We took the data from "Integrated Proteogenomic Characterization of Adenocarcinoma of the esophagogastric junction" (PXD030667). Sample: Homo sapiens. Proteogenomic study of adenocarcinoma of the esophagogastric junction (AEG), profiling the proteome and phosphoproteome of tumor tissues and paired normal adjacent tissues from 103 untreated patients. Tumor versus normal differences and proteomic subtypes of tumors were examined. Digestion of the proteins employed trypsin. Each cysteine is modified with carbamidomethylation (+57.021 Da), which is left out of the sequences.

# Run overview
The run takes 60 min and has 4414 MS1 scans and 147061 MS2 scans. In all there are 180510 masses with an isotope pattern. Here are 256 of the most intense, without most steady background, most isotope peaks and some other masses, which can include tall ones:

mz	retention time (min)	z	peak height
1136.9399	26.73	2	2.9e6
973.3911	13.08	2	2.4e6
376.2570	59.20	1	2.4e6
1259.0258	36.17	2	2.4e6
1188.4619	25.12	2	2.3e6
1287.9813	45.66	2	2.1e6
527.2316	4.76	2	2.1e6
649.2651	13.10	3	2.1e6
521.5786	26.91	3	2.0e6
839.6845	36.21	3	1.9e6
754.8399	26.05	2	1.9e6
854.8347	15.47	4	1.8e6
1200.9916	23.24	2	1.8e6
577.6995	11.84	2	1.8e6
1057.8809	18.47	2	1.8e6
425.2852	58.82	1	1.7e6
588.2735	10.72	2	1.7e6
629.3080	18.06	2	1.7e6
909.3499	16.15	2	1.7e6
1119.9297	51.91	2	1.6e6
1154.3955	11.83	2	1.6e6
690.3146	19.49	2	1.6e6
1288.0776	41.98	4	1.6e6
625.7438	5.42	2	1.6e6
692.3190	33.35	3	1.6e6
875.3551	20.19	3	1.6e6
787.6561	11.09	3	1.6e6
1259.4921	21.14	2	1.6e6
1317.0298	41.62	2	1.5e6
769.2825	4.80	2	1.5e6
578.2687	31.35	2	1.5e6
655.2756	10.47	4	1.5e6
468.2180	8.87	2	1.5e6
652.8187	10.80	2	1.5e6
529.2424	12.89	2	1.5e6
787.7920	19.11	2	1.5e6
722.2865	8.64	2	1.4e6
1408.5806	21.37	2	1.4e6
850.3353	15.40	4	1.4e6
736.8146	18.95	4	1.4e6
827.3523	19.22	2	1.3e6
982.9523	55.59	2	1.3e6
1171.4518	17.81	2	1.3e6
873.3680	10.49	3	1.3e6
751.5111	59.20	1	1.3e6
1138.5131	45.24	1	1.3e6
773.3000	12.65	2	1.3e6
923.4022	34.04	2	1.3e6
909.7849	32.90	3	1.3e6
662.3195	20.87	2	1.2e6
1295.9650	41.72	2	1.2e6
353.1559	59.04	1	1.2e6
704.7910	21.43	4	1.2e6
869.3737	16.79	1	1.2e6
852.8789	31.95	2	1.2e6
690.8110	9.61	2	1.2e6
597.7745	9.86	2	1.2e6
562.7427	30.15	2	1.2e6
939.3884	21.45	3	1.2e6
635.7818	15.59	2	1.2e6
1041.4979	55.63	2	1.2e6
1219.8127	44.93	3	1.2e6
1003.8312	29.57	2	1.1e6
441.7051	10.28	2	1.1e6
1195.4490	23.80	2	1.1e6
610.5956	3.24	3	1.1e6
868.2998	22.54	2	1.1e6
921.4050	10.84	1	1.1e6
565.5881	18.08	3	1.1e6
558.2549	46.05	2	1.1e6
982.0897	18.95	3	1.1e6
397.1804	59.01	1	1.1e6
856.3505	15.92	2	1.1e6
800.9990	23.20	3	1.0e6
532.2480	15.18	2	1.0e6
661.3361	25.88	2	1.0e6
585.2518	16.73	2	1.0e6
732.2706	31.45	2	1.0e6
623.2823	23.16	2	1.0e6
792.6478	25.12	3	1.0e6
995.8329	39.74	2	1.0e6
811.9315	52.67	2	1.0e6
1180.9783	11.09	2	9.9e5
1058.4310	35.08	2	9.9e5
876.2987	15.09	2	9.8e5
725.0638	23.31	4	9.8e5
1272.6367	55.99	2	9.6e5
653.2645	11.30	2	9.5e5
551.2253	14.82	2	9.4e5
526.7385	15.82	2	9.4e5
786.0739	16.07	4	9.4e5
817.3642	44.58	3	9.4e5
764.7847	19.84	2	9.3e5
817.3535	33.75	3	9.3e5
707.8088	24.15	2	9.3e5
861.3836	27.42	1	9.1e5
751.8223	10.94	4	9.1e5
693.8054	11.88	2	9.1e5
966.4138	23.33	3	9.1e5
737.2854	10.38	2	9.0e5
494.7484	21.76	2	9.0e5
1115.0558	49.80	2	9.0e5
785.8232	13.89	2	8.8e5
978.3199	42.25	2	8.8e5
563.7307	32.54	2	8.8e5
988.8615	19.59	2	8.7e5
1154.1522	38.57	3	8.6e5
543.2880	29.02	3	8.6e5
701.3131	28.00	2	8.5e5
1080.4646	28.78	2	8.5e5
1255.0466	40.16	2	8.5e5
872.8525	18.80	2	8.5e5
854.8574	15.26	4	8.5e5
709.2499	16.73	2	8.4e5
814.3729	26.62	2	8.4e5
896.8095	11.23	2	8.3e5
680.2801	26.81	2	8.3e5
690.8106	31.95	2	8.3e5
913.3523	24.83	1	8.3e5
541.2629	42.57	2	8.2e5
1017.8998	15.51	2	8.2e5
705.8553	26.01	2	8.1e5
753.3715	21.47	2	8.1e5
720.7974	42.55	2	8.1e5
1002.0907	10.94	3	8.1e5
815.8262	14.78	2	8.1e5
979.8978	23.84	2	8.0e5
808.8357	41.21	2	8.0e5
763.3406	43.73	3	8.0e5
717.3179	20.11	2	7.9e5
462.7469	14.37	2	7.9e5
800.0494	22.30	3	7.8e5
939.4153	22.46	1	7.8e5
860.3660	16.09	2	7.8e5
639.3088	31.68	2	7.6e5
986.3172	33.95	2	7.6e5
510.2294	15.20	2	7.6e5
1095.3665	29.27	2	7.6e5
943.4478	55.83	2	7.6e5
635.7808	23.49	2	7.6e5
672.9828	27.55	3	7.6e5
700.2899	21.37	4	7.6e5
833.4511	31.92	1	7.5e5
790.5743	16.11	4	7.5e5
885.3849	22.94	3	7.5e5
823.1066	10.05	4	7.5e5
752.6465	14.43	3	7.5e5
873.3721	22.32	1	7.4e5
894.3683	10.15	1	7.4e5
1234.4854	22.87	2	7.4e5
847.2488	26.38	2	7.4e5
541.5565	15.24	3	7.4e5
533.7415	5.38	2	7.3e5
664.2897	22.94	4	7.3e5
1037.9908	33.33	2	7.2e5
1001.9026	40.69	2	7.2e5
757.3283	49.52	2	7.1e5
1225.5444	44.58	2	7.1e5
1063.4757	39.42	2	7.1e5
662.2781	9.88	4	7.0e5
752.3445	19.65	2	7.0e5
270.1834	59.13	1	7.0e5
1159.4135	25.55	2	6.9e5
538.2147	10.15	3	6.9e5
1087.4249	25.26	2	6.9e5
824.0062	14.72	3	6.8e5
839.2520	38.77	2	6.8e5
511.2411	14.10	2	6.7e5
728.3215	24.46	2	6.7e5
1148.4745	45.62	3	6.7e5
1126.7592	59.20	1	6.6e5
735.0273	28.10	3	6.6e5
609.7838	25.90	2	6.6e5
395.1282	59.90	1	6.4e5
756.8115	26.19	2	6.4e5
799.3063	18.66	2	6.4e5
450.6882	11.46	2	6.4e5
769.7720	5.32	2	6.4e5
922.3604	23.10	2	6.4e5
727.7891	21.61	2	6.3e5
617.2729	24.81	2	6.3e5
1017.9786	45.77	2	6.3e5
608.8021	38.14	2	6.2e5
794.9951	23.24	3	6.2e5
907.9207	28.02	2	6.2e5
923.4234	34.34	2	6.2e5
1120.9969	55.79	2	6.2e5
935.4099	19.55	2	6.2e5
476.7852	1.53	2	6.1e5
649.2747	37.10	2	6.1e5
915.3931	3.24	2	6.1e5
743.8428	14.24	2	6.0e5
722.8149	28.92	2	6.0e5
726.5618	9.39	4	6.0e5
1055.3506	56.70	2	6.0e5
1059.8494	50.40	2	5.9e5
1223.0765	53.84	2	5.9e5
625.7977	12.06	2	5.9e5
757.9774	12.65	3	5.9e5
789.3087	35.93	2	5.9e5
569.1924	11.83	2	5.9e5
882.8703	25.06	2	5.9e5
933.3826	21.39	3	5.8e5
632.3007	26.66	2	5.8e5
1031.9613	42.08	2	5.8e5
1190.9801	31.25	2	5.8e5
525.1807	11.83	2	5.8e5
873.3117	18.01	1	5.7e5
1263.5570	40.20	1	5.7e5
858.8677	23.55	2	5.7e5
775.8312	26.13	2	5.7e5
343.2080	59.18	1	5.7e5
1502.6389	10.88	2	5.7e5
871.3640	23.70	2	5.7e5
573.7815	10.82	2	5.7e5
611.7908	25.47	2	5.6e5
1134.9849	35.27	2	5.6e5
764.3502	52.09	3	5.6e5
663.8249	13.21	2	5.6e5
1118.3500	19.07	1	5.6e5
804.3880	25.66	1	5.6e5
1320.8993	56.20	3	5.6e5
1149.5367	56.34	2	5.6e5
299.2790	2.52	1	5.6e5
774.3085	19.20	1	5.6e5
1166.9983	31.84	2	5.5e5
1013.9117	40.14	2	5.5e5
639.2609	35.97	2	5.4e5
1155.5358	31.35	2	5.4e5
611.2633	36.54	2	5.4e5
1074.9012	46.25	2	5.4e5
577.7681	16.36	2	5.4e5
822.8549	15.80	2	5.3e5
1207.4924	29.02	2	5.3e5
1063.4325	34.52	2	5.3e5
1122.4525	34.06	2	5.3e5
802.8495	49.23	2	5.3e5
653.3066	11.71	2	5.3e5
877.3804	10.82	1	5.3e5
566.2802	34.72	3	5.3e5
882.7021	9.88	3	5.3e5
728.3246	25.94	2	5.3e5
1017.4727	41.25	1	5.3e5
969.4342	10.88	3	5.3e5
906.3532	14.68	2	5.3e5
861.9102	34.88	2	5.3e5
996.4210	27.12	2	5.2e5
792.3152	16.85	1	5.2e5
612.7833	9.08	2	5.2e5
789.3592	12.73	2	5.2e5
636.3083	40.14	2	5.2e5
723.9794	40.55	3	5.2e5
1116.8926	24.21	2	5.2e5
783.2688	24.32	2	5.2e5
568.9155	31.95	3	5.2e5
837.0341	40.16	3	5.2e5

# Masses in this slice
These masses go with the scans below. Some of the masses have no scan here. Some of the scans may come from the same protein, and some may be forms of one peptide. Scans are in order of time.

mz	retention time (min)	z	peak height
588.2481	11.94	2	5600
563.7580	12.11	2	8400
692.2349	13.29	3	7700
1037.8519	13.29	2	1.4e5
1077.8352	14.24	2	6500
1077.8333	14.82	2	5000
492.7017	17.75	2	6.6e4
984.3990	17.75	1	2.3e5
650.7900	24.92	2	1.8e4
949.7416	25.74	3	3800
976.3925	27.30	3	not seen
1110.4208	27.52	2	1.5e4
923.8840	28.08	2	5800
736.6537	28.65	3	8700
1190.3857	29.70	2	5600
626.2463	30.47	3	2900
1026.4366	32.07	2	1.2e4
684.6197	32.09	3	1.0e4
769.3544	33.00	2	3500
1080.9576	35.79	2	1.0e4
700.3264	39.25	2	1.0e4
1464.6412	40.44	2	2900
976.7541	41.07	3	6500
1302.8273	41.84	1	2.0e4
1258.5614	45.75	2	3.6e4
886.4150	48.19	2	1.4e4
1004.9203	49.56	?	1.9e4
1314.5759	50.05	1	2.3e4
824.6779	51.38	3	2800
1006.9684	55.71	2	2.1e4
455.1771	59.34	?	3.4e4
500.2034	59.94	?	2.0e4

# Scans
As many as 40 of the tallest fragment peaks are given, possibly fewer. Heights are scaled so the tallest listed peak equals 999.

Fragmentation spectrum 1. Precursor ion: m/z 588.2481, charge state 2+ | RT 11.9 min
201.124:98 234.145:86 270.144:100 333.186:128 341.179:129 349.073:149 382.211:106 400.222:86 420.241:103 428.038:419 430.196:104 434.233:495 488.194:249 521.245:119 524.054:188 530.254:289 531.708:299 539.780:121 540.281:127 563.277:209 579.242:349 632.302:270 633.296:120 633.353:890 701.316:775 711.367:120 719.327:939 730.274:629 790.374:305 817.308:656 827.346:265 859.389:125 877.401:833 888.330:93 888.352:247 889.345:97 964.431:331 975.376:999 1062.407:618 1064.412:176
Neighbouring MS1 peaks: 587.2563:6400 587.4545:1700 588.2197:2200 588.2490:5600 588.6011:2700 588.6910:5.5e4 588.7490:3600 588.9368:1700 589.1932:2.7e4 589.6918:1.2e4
Marked peaks:
mz,ion
333.19,y3
434.23,y4
563.28,y5
730.27,y6
817.31,y7
888.35,y8
975.38,y9
488.19,y9++
1062.41,y10
531.71,y10++
201.12,b2
632.30,y6-H3PO4
719.33,y7-H3PO4
790.37,y8-H3PO4
877.40,y9-H3PO4
964.43,y10-H3PO4
270.14,b3-H2O
341.18,b4-H2O
579.24,parent-H2O++
Possible sequences: {"LSSASS(ph)ETGTR": "firm, 99%"}

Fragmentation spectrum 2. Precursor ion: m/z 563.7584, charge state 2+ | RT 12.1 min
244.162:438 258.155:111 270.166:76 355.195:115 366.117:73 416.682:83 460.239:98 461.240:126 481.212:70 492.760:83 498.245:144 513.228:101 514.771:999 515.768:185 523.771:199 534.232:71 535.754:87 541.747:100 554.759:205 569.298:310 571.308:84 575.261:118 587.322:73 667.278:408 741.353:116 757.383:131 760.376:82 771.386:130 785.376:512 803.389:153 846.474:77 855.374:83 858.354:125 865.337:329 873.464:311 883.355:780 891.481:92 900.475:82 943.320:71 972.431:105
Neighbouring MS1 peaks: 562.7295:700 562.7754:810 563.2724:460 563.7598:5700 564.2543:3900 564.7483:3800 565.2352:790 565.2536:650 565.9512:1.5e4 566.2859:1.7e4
Marked peaks:
mz,ion
244.16,y2
460.24,y4
575.26,y5
513.23,y8++
258.16,b2
667.28,b5
883.36,b7
355.20,y3-H2O
771.39,y7-H3PO4
534.23,b4-H2O
569.30,b5-H3PO4
785.38,b7-H3PO4
865.34,b7-H2O
514.77,parent-H3PO4++
554.76,parent-H2O++
Possible sequences: {"TRT(ph)LDSEPK": "firm, 98%"}

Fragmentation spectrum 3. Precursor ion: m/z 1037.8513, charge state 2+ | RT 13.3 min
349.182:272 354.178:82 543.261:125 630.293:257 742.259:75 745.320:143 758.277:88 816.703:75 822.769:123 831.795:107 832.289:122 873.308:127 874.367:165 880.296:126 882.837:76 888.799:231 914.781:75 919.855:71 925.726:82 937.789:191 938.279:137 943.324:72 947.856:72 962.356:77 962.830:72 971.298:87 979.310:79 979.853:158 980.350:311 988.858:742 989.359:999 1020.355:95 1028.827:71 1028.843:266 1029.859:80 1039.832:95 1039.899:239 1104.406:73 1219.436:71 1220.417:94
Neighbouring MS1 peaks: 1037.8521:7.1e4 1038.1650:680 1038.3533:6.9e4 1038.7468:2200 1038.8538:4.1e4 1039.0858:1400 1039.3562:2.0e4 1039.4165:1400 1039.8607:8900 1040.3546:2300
Marked peaks:
mz,ion
349.18,y3
543.26,y5
630.29,y6
745.32,y7
874.37,y8
1104.41,y10
1219.44,y11
822.77,y14++
880.30,y15++
937.79,y16++
971.30,b8
888.80,y16-H3PO4++
758.28,b7-H3PO4
873.31,b8-H3PO4
988.86,parent-H3PO4++
1028.84,parent-H2O++
989.36,parent-H3PO4++ isotope
Possible sequences: {"SLDDS(ph)EEDDDEDSGHSSR": "firm, 98%"}

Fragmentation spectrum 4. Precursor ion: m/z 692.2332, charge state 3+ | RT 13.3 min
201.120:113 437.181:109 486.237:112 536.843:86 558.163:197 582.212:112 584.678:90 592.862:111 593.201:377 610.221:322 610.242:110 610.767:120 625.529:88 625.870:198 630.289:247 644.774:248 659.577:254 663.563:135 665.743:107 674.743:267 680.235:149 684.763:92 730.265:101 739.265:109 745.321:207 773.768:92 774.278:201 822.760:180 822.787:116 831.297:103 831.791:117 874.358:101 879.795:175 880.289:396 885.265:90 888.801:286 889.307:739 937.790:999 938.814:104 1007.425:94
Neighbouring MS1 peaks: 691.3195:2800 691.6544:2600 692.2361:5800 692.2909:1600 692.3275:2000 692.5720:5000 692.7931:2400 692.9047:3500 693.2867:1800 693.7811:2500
The same neutral mass as scan 3, at another charge and at about the same time. Recurring here: that scan's y6, y7, y8, y14++ and y16++.
Marked peaks:
mz,ion
486.24,y4
630.29,y6
745.32,y7
874.36,y8
610.22,y11++
674.74,y12++
739.27,y13++
822.76,y14++
937.79,y16++
625.53,y16+++
201.12,b2
665.74,y12-H2O++
730.27,y13-H2O++
773.77,y14-H3PO4++
831.30,y15-H3PO4++
888.80,y16-H3PO4++
659.58,parent-H3PO4+++
Possible sequences: {"SLDDS(ph)EEDDDEDSGHSSR": "firm, 99%"}

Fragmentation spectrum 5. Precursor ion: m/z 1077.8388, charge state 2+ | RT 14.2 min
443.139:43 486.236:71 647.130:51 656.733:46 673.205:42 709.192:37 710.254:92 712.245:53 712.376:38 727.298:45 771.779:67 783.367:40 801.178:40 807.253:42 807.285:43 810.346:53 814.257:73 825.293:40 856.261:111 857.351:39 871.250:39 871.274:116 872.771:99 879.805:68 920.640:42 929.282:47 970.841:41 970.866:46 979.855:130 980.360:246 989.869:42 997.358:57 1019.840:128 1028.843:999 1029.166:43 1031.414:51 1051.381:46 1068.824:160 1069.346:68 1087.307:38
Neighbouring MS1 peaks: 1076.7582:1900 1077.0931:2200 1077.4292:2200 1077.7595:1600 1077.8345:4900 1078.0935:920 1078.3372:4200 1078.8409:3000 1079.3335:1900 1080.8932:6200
Marked peaks:
mz,ion
486.24,y4
710.25,y6
1069.35,y9
727.30,y7-H3PO4
871.27,y15-H2O++
1028.84,parent-H3PO4++
1068.82,parent-H2O++
Possible sequences: {"S(ph)LDDSEEDDDEDS(ph)GHSSR": "speculative, 30%", "SLDDS(ph)EEDDDEDS(ph)GHSSR": "speculative, 25%", "S(ph)LDDSEEDDDEDSGHS(ph)SR": "speculative, 10%", "S(ph)LDDSEEDDDEDSGHSS(ph)R": "speculative, 10%"}
Positional isomers that this scan does not fully resolve.

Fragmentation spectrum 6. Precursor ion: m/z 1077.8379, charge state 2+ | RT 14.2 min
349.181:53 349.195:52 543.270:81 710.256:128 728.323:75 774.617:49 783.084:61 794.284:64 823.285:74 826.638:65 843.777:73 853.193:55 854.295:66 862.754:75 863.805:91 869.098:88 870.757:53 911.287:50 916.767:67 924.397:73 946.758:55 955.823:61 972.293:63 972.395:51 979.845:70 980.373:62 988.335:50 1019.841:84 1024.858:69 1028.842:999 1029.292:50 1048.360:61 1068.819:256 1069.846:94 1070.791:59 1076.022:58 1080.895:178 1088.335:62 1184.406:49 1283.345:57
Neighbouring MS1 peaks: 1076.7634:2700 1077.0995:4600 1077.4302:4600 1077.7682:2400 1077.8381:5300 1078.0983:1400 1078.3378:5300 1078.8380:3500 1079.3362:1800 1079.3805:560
Marked peaks:
mz,ion
349.18,y3
543.27,y5
710.26,y6
1184.41,y10
862.75,y14++
988.34,b9-H3PO4
1028.84,parent-H3PO4++
1068.82,parent-H2O++
Possible sequences: {"SLDDS(ph)EEDDDEDS(ph)GHSSR": "tentative, 50%", "S(ph)LDDSEEDDDEDS(ph)GHSSR": "speculative, 20%", "SLDDS(ph)EEDDDEDSGHS(ph)SR": "speculative, 5%", "SLDDS(ph)EEDDDEDSGHSS(ph)R": "speculative, 5%"}
Positional isomers that this scan does not fully resolve.

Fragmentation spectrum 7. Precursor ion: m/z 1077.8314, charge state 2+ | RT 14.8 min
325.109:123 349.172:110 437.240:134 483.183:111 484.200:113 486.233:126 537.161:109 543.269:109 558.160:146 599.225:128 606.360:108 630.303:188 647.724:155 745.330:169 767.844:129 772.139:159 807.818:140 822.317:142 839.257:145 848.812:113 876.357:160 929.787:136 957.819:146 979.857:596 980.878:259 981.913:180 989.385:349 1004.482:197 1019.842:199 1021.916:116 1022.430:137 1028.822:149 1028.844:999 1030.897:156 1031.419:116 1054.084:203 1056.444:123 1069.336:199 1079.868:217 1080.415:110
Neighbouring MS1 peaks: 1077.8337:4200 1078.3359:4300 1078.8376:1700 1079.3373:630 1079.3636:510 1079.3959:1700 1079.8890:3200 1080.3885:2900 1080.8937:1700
Relative to scan 3, this peptide measures about 79.96 Da heavier. Recurring here: scan 3's y5, y6 and y7.
Marked peaks:
mz,ion
543.27,y5
630.30,y6
745.33,y7
1069.34,parent-NH3++
Possible sequences: {"S(ph)LDDS(ph)EEDDDEDSGHSSR": "good, 90%"}

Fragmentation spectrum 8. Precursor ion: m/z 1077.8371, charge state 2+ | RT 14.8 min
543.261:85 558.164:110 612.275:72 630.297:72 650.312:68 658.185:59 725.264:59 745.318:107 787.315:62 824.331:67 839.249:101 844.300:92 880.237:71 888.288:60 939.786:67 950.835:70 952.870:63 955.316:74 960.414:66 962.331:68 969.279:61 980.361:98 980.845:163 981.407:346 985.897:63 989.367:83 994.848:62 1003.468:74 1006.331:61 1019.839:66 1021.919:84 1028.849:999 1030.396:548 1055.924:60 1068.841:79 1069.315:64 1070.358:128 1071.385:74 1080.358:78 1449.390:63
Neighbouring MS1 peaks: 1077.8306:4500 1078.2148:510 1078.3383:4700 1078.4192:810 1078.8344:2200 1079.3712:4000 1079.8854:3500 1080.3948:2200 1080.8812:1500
The same precursor as scan 7 and at about the same time. Shared peaks include that scan's y5, y6 and y7.
Marked peaks:
mz,ion
543.26,y5
630.30,y6
745.32,y7
612.28,y6-H2O
1028.85,parent-H3PO4++
1068.84,parent-H2O++
1069.32,parent-NH3++
Possible sequences: {"S(ph)LDDS(ph)EEDDDEDSGHSSR": "tentative, 55%"}

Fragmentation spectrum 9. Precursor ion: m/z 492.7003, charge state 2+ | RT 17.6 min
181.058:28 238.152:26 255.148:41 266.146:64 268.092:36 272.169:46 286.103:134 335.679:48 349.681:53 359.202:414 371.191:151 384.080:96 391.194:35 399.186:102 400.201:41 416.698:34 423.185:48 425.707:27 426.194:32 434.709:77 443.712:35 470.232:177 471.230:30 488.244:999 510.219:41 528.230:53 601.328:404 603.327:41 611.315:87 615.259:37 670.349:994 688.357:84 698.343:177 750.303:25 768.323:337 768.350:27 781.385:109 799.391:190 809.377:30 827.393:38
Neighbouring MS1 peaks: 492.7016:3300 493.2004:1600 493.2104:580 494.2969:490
Marked peaks:
mz,ion
272.17,y2
359.20,y3
488.24,y4
601.33,y5
768.32,y6
384.08,b3
255.15,y2-NH3
470.23,y4-H2O
670.35,y6-H3PO4
335.68,y6-H3PO4++
799.39,y7-H3PO4
400.20,y7-H3PO4++
286.10,b3-H3PO4
399.19,b4-H3PO4
528.23,b5-H3PO4
615.26,b6-H3PO4
443.71,parent-H3PO4++
Possible sequences: {"SES(ph)LESPR": "firm, 99%"}

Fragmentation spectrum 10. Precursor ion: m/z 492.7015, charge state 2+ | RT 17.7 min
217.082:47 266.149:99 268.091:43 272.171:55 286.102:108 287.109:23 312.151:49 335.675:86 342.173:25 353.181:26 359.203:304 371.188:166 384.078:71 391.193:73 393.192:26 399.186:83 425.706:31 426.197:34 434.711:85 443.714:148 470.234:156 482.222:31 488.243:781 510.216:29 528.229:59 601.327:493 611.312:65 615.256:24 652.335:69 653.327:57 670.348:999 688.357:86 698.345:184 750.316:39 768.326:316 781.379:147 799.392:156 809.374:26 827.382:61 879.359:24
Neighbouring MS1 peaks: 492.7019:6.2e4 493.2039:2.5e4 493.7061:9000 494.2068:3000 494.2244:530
The same precursor as scan 9 and at about the same time. Shared peaks include that scan's b3, y2, y3, y4, y5 and y6.
Marked peaks:
mz,ion
272.17,y2
359.20,y3
488.24,y4
601.33,y5
768.33,y6
217.08,b2
384.08,b3
342.17,y3-NH3
470.23,y4-H2O
670.35,y6-H3PO4
750.32,y6-H2O
335.68,y6-H3PO4++
799.39,y7-H3PO4
879.36,y7-H2O
286.10,b3-H3PO4
399.19,b4-H3PO4
528.23,b5-H3PO4
615.26,b6-H3PO4
443.71,parent-H3PO4++
Possible sequences: {"SES(ph)LESPR": "firm, 99%"}

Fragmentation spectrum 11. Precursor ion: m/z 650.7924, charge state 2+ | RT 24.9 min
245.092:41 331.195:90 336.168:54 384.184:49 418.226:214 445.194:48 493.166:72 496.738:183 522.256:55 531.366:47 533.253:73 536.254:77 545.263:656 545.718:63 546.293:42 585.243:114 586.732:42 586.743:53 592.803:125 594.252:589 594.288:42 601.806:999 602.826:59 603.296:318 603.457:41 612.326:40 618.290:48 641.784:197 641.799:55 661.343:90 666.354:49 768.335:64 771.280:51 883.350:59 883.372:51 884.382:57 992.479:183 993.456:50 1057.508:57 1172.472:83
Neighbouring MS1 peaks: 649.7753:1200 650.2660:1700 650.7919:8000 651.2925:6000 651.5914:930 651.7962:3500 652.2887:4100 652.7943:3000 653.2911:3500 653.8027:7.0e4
Marked peaks:
mz,ion
331.20,y3
418.23,y4
533.25,y5
661.34,y6
545.72,y9++
594.25,y10++
493.17,b4
768.34,b6
883.35,b7
992.48,y9-H3PO4
496.74,y9-H3PO4++
545.26,y10-H3PO4++
585.24,y10-H2O++
601.81,parent-H3PO4++
641.78,parent-H2O++
Possible sequences: {"LPDS(ph)FKDSPSK": "firm, 99%"}

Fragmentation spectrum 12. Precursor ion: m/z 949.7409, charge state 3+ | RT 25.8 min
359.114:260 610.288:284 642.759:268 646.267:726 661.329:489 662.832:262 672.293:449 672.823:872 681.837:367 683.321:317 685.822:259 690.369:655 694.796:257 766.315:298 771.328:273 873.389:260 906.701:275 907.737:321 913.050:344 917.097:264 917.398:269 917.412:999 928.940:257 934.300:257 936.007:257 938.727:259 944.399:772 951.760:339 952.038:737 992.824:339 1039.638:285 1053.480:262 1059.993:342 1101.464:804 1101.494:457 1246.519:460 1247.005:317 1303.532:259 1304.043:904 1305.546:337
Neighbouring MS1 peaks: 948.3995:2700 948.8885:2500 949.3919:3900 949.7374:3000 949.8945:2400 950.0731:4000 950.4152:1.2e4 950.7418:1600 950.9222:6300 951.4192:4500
Marked peaks:
mz,ion
690.37,y6
1101.46,y20++
1303.53,y24++
646.27,b6
917.10,parent-H3PO4+++
Possible sequences: {"LQDSSDPDTGSEEEGSSRLS(ph)PPHSPR": "tentative, 40%", "LQDSSDPDTGSEEEGSS(ph)RLSPPHSPR": "speculative, 5%", "LQDSSDPDTGSEEEGS(ph)SRLSPPHSPR": "speculative, 5%"}
Positional isomers that this scan does not fully resolve.

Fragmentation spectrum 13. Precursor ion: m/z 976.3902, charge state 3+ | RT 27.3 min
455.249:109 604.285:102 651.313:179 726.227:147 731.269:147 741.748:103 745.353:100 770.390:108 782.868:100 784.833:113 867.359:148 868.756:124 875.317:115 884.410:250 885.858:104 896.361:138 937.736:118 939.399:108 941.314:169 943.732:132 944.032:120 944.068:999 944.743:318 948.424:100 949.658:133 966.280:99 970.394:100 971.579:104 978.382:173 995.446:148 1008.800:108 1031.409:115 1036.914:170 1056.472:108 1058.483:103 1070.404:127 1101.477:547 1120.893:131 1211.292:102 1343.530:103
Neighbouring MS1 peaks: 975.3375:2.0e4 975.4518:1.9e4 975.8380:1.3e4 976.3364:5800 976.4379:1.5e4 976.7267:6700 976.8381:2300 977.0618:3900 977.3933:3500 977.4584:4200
Marked peaks:
mz,ion
995.45,y18++
1101.48,y20++
1343.53,y24++
726.23,b6
1070.40,b20-H2O++
943.73,parent-H3PO4+++
970.39,parent-H2O+++
Possible sequences: {"LQDS(ph)SDPDTGSEEEGSSRLSPPHS(ph)PR": "speculative, 20%", "LQDSS(ph)DPDTGSEEEGSSRLSPPHS(ph)PR": "speculative, 10%", "LQDS(ph)SDPDTGSEEEGSSRLS(ph)PPHSPR": "speculative, 10%", "LQDSS(ph)DPDTGSEEEGSSRLS(ph)PPHSPR": "speculative, 5%"}
Positional isomers that this scan does not fully resolve.

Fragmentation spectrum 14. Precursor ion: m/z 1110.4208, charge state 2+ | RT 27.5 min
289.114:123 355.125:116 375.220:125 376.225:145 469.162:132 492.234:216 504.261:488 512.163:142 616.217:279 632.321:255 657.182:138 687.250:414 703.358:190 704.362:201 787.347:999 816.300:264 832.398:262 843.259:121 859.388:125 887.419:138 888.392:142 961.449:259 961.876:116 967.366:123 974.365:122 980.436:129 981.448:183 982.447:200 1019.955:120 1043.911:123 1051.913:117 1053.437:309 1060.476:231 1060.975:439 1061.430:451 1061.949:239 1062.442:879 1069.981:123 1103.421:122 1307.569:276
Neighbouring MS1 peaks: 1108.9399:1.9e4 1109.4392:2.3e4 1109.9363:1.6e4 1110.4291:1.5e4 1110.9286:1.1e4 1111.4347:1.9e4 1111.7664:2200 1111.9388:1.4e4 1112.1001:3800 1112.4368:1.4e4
Marked peaks:
mz,ion
375.22,y3
504.26,y4
632.32,y5
703.36,y6
832.40,y7
961.45,y8
657.18,b6
616.22,b7-H3PO4
687.25,b8-H3PO4
816.30,b9-H3PO4
1061.43,parent-H3PO4++
Possible sequences: {"AESSDS(ph)GAESEEEEAQEEVK": "tentative, 40%", "AESS(ph)DSGAESEEEEAQEEVK": "speculative, 25%", "AESSDSGAES(ph)EEEEAQEEVK": "speculative, 20%", "AES(ph)SDSGAESEEEEAQEEVK": "speculative, 15%"}
Positional isomers that this scan does not fully resolve.

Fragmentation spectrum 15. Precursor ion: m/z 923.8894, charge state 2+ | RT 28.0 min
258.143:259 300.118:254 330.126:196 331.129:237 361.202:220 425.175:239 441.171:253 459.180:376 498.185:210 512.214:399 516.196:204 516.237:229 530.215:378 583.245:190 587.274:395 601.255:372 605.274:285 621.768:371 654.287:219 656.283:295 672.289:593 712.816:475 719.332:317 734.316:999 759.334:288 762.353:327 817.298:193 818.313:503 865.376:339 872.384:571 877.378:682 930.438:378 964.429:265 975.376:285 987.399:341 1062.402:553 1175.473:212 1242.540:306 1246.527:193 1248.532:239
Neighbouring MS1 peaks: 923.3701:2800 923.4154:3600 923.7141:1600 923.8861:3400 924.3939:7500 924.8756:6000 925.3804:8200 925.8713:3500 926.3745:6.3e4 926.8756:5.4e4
Marked peaks:
mz,ion
817.30,y7
975.38,y9
1062.40,y10
1175.47,y11
1246.53,y12
331.13,b4
459.18,b6
530.22,b7
601.26,b8
672.29,b9
719.33,y7-H3PO4
877.38,y9-H3PO4
964.43,y10-H3PO4
441.17,b6-H2O
512.21,b7-H2O
583.25,b8-H2O
654.29,b9-H2O
Possible sequences: {"DSGAAGAAALSSASS(ph)ETGTR": "speculative, 25%", "DSGAAGAAALSSAS(ph)SETGTR": "speculative, 25%", "DSGAAGAAALSSASSET(ph)GTR": "speculative, 20%", "DSGAAGAAALSSASSETGT(ph)R": "speculative, 15%"}
Positional isomers that this scan does not fully resolve.

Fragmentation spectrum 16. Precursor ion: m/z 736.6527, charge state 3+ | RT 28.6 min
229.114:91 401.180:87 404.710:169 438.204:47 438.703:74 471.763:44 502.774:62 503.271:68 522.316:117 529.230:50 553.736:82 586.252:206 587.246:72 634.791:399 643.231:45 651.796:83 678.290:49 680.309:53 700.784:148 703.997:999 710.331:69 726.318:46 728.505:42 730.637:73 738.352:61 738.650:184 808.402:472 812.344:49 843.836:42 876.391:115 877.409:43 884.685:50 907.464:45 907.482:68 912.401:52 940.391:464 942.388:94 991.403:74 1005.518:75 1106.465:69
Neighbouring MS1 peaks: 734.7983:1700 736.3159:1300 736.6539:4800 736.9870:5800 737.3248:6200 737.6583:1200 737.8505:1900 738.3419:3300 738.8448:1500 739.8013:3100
Marked peaks:
mz,ion
522.32,y4
808.40,y8
404.71,y8++
907.48,y9
502.77,y10++
634.79,y12++
401.18,b3
529.23,b4
586.25,b5
940.39,b8
700.78,b12++
843.84,b16++
1106.47,b10-H3PO4
553.74,b10-H3PO4++
651.80,b12-H3PO4++
680.31,b13-H3PO4++
912.40,a8
704.00,parent-H3PO4+++
503.27,y10++ isotope
Possible sequences: {"REDQGPPCPS(ph)PVGGGDPLHR": "good, 90%"}

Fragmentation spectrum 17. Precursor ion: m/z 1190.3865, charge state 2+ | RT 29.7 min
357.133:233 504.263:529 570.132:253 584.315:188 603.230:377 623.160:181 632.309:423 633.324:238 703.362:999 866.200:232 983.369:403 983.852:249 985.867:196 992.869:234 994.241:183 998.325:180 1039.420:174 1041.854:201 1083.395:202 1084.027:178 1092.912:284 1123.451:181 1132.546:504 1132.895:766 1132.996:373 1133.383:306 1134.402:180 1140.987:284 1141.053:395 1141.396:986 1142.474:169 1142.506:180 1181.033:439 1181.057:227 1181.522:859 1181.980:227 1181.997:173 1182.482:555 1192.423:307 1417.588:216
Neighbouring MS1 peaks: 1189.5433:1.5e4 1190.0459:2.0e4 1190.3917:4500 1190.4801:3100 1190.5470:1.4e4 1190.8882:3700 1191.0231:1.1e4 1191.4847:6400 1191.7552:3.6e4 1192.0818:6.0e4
Marked peaks:
mz,ion
504.26,y4
703.36,y6
994.24,b9
1417.59,y12-H3PO4
357.13,b4-H3PO4
1141.40,parent-H3PO4++
Possible sequences: {"AESS(ph)DS(ph)GAES(ph)EEEEAQEEVK": "speculative, 35%", "AES(ph)SDS(ph)GAES(ph)EEEEAQEEVK": "speculative, 30%", "AES(ph)S(ph)DSGAES(ph)EEEEAQEEVK": "speculative, 15%"}
Positional isomers that this scan does not fully resolve.

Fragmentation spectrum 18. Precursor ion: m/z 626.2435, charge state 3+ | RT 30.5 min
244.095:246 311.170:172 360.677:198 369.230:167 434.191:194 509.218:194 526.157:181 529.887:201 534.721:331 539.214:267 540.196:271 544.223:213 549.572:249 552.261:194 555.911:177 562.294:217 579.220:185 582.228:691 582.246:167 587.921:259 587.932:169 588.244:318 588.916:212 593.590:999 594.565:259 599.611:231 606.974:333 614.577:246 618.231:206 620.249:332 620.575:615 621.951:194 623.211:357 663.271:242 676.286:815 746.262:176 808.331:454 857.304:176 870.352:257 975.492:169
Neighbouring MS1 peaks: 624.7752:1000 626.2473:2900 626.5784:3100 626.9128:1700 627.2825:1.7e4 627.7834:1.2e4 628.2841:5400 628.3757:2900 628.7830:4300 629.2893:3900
Marked peaks:
mz,ion
434.19,y7++
534.72,y9++
676.29,y11++
526.16,b4
623.21,b5
244.10,y2-H2O
540.20,b9-H2O++
593.59,parent-H3PO4+++
620.25,parent-H2O+++
620.58,parent-NH3+++
Possible sequences: {"RS(ph)SDPWSNSHFPHEN": "tentative, 55%", "RSS(ph)DPWSNSHFPHEN": "speculative, 35%"}
Positional isomers that this scan does not fully resolve.

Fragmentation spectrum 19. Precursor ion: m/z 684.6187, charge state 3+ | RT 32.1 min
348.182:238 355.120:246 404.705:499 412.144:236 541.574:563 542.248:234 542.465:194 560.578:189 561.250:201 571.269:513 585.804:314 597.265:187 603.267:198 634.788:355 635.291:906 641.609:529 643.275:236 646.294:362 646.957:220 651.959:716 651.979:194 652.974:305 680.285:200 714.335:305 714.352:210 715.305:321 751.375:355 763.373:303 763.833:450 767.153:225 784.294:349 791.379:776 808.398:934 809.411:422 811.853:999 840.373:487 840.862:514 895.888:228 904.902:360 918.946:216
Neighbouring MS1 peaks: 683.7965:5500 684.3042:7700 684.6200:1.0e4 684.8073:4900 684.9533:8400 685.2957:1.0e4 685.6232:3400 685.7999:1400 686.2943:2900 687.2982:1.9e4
Against scan 16, the neutral mass is about 156.10 Da lighter. The peaks in common include that scan's y8, y8++ and y12++. Moved by the same mass: that scan's b8 to 784.29 (b7 here), y9 to 751.38 (y7 here).
Marked peaks:
mz,ion
751.38,y7
808.40,y8
404.71,y8++
634.79,y12++
811.85,y15++
840.37,y16++
560.58,y16+++
603.27,y17+++
641.61,y18+++
784.29,b7
791.38,y8-NH3
585.80,y12-H3PO4++
714.35,y14-H3PO4++
895.89,y17-NH3++
355.12,b3-H2O
412.14,b4-H2O
651.96,parent-H3PO4+++
Possible sequences: {"EDQGPPCPS(ph)PVGGGDPLHR": "good, 90%"}

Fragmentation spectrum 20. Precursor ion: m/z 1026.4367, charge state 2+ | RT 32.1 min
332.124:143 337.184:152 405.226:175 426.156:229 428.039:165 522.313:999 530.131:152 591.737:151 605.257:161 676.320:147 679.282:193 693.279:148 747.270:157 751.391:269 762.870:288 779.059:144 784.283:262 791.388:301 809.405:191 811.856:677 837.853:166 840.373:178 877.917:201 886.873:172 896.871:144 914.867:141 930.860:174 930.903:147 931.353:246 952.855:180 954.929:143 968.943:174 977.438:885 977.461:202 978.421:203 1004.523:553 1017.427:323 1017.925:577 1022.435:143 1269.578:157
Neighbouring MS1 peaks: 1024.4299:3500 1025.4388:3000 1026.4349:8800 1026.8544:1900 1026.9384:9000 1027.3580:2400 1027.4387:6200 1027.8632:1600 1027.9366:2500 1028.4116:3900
The same neutral mass as scan 19, at another charge and at about the same time. Shared peaks include that scan's b7, y7, y15++ and y16++.
Marked peaks:
mz,ion
522.31,y4
751.39,y7
1004.52,y10
811.86,y15++
840.37,y16++
784.28,b7
791.39,y8-NH3
762.87,y15-H3PO4++
930.86,b18-NH3++
977.44,parent-H3PO4++
1017.43,parent-H2O++
1017.93,parent-NH3++
931.35,b18-NH3++ isotope
Possible sequences: {"EDQGPPCPS(ph)PVGGGDPLHR": "good, 90%"}

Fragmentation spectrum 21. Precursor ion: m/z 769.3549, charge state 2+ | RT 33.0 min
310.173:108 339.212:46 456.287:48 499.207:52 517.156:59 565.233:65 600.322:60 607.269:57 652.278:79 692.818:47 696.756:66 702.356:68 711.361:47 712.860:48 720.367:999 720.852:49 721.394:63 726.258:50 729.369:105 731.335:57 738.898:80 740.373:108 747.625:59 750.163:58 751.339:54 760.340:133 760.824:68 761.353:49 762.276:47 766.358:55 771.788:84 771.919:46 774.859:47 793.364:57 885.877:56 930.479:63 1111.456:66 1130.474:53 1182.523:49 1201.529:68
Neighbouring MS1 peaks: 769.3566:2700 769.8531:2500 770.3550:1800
Marked peaks:
mz,ion
310.17,y2
652.28,b5
565.23,b9++
339.21,b3-H3PO4
1111.46,b9-H2O
720.37,parent-H3PO4++
760.34,parent-H2O++
Possible sequences: {"RLS(ph)SQFENSVYK": "fair, 65%", "RLSS(ph)QFENSVYK": "speculative, 20%"}
Positional isomers that this scan does not fully resolve.

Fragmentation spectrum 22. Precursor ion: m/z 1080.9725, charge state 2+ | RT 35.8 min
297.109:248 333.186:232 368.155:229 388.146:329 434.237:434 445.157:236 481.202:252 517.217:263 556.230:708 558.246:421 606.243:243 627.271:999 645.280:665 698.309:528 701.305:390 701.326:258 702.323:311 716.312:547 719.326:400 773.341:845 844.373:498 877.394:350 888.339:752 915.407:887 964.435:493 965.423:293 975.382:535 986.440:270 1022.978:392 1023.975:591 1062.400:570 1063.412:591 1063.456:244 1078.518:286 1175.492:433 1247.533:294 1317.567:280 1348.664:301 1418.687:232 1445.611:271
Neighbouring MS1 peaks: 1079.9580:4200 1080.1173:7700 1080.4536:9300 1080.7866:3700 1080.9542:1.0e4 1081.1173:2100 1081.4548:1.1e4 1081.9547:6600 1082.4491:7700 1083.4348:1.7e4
Compared with scan 1, the neutral mass is about 985.45 Da heavier. Recurring here: that scan's y3, y4, y8, y9 and y10.
Marked peaks:
mz,ion
333.19,y3
434.24,y4
888.34,y8
975.38,y9
1062.40,y10
1175.49,y11
1317.57,y13
1445.61,y15
517.22,b6
645.28,b8
716.31,b9
773.34,b10
844.37,b11
915.41,b12
986.44,b13
719.33,y7-H3PO4
877.39,y9-H3PO4
964.44,y10-H3PO4
1418.69,y16-H3PO4
556.23,b7-H2O
627.27,b8-H2O
698.31,b9-H2O
1063.41,y10 isotope
Possible sequences: {"SGLGDSGAAGAAALSSASS(ph)ETGTR": "fair, 70%", "SGLGDSGAAGAAALSSAS(ph)SETGTR": "speculative, 20%", "SGLGDSGAAGAAALSSASSET(ph)GTR": "speculative, 5%"}
Positional isomers that this scan does not fully resolve.

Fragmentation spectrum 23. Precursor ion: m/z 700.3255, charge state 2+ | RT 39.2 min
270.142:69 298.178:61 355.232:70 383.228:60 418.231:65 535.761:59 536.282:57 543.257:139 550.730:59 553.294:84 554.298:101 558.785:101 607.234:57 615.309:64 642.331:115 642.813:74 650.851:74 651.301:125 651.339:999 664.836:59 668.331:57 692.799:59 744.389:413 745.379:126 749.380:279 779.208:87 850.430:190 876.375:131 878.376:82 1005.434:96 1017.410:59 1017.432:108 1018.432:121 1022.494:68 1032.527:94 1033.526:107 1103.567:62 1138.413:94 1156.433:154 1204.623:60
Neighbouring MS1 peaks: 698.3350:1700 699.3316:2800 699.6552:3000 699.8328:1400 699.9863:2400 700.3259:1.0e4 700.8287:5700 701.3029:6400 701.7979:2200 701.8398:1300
Marked peaks:
mz,ion
418.23,y4
749.38,y7
850.43,y8
1017.43,y9
270.14,b3
383.23,b4
1032.53,y10-H3PO4
1103.57,y11-H3PO4
1204.62,y12-H3PO4
553.29,b6-H3PO4
355.23,a4
651.34,parent-H3PO4++
1018.43,y9 isotope
1033.53,y10-H3PO4 isotope
Possible sequences: {"PTALS(ph)TPSFSSPK": "good, 90%", "PTALST(ph)PSFSSPK": "speculative, 5%"}
Positional isomers that this scan does not fully resolve.

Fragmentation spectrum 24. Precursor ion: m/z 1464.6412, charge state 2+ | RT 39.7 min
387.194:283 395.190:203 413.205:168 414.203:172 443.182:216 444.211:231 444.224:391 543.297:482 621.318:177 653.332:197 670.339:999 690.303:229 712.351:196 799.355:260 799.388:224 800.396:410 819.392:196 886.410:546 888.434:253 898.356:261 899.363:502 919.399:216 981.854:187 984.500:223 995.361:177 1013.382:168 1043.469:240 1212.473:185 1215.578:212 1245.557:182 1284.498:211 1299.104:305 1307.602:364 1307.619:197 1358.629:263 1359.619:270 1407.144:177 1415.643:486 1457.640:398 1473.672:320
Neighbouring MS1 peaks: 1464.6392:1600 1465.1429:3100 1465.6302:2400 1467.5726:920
Marked peaks:
mz,ion
387.19,y3
444.22,y4
543.30,y5
898.36,y8
1013.38,y9
1212.47,y11
413.21,b4
670.34,b6
799.39,b7
886.41,b8
1215.58,b11
800.40,y8-H3PO4
1043.47,y10-H3PO4
1358.63,y13-H3PO4
1307.62,y24-H3PO4++
395.19,b4-H2O
1415.64,parent-H3PO4++
Possible sequences: {"SEPVKEESSELEQPFAQDTSS(ph)VGPDR": "fair, 65%", "SEPVKEESSELEQPFAQDTS(ph)SVGPDR": "speculative, 25%", "SEPVKEESSELEQPFAQDT(ph)SSVGPDR": "speculative, 10%"}
Positional isomers that this scan does not fully resolve.

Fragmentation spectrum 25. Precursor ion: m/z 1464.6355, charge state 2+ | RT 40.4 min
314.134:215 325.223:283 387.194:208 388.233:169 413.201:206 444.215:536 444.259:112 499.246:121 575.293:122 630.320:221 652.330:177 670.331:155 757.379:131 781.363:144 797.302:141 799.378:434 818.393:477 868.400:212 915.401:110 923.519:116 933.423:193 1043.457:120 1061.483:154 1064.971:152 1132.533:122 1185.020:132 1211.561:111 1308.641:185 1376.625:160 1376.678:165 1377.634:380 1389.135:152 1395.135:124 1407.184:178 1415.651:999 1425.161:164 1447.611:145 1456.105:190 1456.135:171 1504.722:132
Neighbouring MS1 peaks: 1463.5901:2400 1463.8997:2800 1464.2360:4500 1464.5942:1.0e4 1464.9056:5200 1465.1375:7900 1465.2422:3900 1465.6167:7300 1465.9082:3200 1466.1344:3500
Marked peaks:
mz,ion
387.19,y3
444.22,y4
630.32,y6
818.39,y8
933.42,y9
1061.48,y10
1132.53,y11
1376.63,y13
1504.72,y14
314.13,b3
413.20,b4
670.33,b6
799.38,b7
915.40,y9-H2O
1043.46,y10-H2O
652.33,b6-H2O
781.36,b7-H2O
868.40,b8-H3PO4
1415.65,parent-H3PO4++
1456.14,parent-NH3++
325.22,int PVK
Possible sequences: {"SEPVKEES(ph)SELEQPFAQDTSSVGPDR": "tentative, 60%", "SEPVKEESS(ph)ELEQPFAQDTSSVGPDR": "speculative, 35%"}
Positional isomers that this scan does not fully resolve.

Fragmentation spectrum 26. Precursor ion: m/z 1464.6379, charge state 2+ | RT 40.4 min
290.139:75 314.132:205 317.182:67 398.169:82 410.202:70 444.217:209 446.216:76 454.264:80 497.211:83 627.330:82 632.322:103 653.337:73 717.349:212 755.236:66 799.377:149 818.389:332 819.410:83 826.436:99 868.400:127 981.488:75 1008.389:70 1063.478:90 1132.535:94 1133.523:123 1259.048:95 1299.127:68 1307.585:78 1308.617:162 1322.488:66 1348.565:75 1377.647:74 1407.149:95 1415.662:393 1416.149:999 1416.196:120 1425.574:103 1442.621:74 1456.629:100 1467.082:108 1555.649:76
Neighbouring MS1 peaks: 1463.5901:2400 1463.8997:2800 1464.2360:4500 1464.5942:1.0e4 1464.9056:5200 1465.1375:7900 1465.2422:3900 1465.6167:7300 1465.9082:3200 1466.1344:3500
Marked peaks:
mz,ion
290.14,y2
444.22,y4
717.35,y7
818.39,y8
314.13,b3
799.38,b7
868.40,b8-H3PO4
1415.66,parent-H3PO4++
454.26,int EPVK
Possible sequences: {"SEPVKEES(ph)SELEQPFAQDTSSVGPDR": "tentative, 55%", "SEPVKEESS(ph)ELEQPFAQDTSSVGPDR": "speculative, 30%"}
Positional isomers that this scan does not fully resolve.

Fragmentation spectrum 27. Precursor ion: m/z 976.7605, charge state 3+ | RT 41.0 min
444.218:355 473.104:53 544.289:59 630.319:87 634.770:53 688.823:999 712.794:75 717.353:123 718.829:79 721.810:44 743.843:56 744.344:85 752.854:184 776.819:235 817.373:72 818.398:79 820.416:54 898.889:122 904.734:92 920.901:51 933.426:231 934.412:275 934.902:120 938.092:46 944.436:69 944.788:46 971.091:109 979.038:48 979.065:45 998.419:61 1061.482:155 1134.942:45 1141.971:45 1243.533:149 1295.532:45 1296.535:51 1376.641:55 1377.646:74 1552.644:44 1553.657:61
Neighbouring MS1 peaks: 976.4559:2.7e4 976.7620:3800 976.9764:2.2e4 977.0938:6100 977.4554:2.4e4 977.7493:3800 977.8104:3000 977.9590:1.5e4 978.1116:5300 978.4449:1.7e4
Marked peaks:
mz,ion
444.22,y4
630.32,y6
717.35,y7
818.40,y8
933.43,y9
1061.48,y10
1376.64,y13
688.82,y13++
752.85,y14++
817.37,y15++
1295.53,b11
712.79,b12++
1552.64,b13
776.82,b13++
898.89,b15++
934.41,b16++
998.42,b17++
743.84,y14-H2O++
744.34,y14-NH3++
971.09,parent-NH3+++
1296.54,b11 isotope
1377.65,y13 isotope
1553.66,b13 isotope
Possible sequences: {"S(ph)EPVKEESSELEQPFAQDTSSVGPDR": "tentative, 40%", "SEPVKEESS(ph)ELEQPFAQDTSSVGPDR": "speculative, 25%", "SEPVKEES(ph)SELEQPFAQDTSSVGPDR": "speculative, 25%"}
Positional isomers that this scan does not fully resolve.

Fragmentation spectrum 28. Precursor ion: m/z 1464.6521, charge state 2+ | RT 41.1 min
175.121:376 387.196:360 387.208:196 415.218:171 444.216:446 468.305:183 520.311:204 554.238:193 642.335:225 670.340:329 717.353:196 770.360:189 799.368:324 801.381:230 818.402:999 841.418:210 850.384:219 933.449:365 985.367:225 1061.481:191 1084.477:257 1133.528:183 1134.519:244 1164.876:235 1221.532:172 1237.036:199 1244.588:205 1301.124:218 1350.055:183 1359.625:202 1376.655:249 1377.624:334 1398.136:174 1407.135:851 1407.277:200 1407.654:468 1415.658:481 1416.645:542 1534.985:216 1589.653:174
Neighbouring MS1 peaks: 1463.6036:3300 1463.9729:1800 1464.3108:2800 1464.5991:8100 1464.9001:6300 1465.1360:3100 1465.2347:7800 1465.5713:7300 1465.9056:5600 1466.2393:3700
Marked peaks:
mz,ion
175.12,y1
387.20,y3
444.22,y4
717.35,y7
818.40,y8
1061.48,y10
1376.66,y13
670.34,b6
799.37,b7
801.38,y8-NH3
1359.63,y13-NH3
1084.48,b10-H3PO4
1415.66,parent-H3PO4++
Possible sequences: {"SEPVKEESS(ph)ELEQPFAQDTSSVGPDR": "tentative, 40%", "SEPVKEES(ph)SELEQPFAQDTSSVGPDR": "speculative, 35%", "S(ph)EPVKEESSELEQPFAQDTSSVGPDR": "speculative, 15%"}
Positional isomers that this scan does not fully resolve.

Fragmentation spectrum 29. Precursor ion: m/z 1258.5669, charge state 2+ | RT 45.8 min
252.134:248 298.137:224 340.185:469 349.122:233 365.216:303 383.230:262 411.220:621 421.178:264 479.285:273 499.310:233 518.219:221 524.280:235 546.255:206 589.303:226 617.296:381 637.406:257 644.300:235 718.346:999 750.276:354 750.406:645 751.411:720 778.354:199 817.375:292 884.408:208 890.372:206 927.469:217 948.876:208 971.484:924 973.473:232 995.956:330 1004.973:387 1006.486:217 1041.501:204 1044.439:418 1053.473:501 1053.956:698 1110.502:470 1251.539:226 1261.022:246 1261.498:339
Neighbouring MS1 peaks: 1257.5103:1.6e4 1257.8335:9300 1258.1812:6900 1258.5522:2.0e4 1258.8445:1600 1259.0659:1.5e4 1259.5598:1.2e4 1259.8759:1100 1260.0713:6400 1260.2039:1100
Marked peaks:
mz,ion
546.26,y5
617.30,y6
718.35,y7
971.48,y10
1053.47,y21++
298.14,b3
411.22,b4
750.41,b7
1044.44,y21-H2O++
340.19,int PLE
Possible sequences: {"EPALPLEPDSGGNTS(ph)PGVTANGEAR": "fair, 80%", "EPALPLEPDSGGNT(ph)SPGVTANGEAR": "speculative, 5%"}
Positional isomers that this scan does not fully resolve.

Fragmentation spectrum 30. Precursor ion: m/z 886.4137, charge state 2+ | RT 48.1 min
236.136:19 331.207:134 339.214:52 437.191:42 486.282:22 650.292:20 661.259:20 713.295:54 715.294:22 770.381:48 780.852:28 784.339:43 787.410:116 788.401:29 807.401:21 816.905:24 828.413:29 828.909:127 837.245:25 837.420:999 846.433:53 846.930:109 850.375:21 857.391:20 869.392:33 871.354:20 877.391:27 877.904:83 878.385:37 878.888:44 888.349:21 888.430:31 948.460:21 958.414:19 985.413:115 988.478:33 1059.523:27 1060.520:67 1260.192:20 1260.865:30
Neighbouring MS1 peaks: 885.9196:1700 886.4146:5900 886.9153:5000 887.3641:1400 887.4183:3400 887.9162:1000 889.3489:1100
Marked peaks:
mz,ion
331.21,y3
787.41,y7
988.48,y9
1059.52,y10
437.19,b3
713.30,b5
784.34,b6
985.41,b8
770.38,y7-NH3
339.21,b3-H3PO4
486.28,b4-H3PO4
837.42,parent-H3PO4++
877.90,parent-NH3++
Possible sequences: {"RLS(ph)FEASNPPFDVGR": "fair, 80%"}

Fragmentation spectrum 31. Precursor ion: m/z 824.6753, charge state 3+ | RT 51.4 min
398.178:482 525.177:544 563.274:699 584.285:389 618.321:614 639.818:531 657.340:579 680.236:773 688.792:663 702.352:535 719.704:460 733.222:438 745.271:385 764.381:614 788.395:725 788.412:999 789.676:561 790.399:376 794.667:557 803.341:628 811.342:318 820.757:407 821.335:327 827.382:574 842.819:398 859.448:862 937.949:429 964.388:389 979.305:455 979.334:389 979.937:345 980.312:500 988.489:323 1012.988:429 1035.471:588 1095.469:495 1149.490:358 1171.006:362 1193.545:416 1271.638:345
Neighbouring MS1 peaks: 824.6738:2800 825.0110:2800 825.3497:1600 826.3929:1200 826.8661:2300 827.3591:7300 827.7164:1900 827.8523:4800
Marked peaks:
mz,ion
788.41,y6
859.45,y7
639.82,y10++
733.22,b6
979.33,b8
842.82,b14++
1149.49,b19++
788.40,y13-NH3++
Possible sequences: {"SES(ph)PDHM(ox)VSQYQQALEEIER": "tentative, 55%", "S(ph)ESPDHM(ox)VSQYQQALEEIER": "speculative, 30%"}
Positional isomers that this scan does not fully resolve.

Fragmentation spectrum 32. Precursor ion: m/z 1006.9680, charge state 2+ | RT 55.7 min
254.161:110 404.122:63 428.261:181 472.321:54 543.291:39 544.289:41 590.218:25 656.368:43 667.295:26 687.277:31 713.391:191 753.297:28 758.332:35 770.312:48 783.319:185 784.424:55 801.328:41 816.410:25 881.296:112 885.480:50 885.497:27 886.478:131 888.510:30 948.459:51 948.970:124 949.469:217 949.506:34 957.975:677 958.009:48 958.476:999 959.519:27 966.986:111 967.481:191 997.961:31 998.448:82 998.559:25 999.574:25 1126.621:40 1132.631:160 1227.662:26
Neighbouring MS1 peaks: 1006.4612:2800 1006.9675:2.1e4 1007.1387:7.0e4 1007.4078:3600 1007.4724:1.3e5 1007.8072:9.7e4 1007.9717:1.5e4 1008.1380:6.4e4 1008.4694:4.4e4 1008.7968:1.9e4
Marked peaks:
mz,ion
428.26,y4
543.29,y5
656.37,y6
713.39,y7
784.42,y8
885.48,y9
998.56,y10
1126.62,y11
1227.66,y12
404.12,b4
687.28,b7-H3PO4
997.96,parent-NH3++
544.29,y5 isotope
886.48,y9 isotope
Possible sequences: {"ACGDS(ph)TLTQITAGLDPVGR isolated at M+1": "good, 90%"}

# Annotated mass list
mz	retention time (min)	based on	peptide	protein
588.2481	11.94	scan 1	LSSASS(ph)ETGTR	SAFB
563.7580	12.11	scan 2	TRT(ph)LDSEPK	GLUL
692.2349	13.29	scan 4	SLDDS(ph)EEDDDEDSGHSSR	PKD2
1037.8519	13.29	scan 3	SLDDS(ph)EEDDDEDSGHSSR	PKD2
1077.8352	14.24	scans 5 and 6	SLDDS(ph)EEDDDEDS(ph)GHSSR (site uncertain)	PKD2
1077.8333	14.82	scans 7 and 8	S(ph)LDDS(ph)EEDDDEDSGHSSR	PKD2
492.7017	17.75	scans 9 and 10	SES(ph)LESPR	ARHGEF2
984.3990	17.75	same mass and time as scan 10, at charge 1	SES(ph)LESPR	ARHGEF2
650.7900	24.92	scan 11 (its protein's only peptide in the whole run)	LPDS(ph)FKDSPSK	STOM (rests on one peptide)
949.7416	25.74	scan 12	LQDSSDPDTGSEEEGSSRLS(ph)PPHSPR (only a guess)	ARHGEF2, if the peptide is right
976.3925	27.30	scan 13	LQDS(ph)SDPDTGSEEEGSSRLSPPHS(ph)PR (only a guess)	ARHGEF2, if the peptide is right
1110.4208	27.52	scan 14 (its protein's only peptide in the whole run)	AESSDS(ph)GAESEEEEAQEEVK (site uncertain)	ACBD5 (rests on one peptide)
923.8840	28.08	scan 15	DSGAAGAAALSSASS(ph)ETGTR (site uncertain)	SAFB
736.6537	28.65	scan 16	REDQGPPCPS(ph)PVGGGDPLHR	PKD2
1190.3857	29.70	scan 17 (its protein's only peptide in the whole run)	AESS(ph)DS(ph)GAES(ph)EEEEAQEEVK (only a guess)	ACBD5, if the peptide is right (rests on one peptide)
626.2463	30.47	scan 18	RS(ph)SDPWSNSHFPHEN (site uncertain)	TMEM131
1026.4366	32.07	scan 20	EDQGPPCPS(ph)PVGGGDPLHR	PKD2
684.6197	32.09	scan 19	EDQGPPCPS(ph)PVGGGDPLHR	PKD2
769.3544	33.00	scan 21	RLS(ph)SQFENSVYK (site uncertain)	MORC3
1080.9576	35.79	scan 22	SGLGDSGAAGAAALSSASS(ph)ETGTR (site uncertain)	SAFB
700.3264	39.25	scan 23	PTALS(ph)TPSFSSPK (site uncertain)	MORC3
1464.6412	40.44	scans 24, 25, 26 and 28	SEPVKEESSELEQPFAQDTSS(ph)VGPDR (site uncertain)	SAFB (or a close relative)
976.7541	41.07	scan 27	S(ph)EPVKEESSELEQPFAQDTSSVGPDR (site uncertain)	SAFB (or a close relative)
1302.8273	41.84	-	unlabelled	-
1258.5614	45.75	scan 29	EPALPLEPDSGGNTS(ph)PGVTANGEAR (site uncertain)	ARHGEF2
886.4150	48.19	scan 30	RLS(ph)FEASNPPFDVGR (uncertain)	TMEM131, if the peptide is right
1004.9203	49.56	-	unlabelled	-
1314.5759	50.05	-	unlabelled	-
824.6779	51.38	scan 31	SES(ph)PDHM(ox)VSQYQQALEEIER (site uncertain)	MORC3
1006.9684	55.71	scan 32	ACGDS(ph)TLTQITAGLDPVGR isolated at M+1	-
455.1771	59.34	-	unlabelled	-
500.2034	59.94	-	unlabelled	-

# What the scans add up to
- Scans 1, 15, 22, 24, 25, 26, 27 and 28: 4 peptides of Scaffold attachment factor B1 (SAFB, Q15424). These scans cover residues 6-29 and 227-252 of its 915 residues. 1 of the peptides could also come from a close relative.
- Scans 3, 4, 6, 7, 16, 19 and 20: 3 peptides of Polycystin-2 (PKD2, Q13563). These scans cover residues 157-176 and 808-825 of its 968 residues. Scans 5 and 8 may belong here too.
- Scans 9, 10 and 29: 2 peptides of Rho guanine nucleotide exchange factor 2 (ARHGEF2, Q92974). These scans cover residues 643-650 and 682-706 of its 986 residues. Scans 12 and 13 may belong here too.
- Scans 21, 23 and 31: 3 peptides of MORC family CW-type zinc finger protein 3 (MORC3, Q14149). These scans cover residues 493-505, 558-569 and 763-782 of its 939 residues.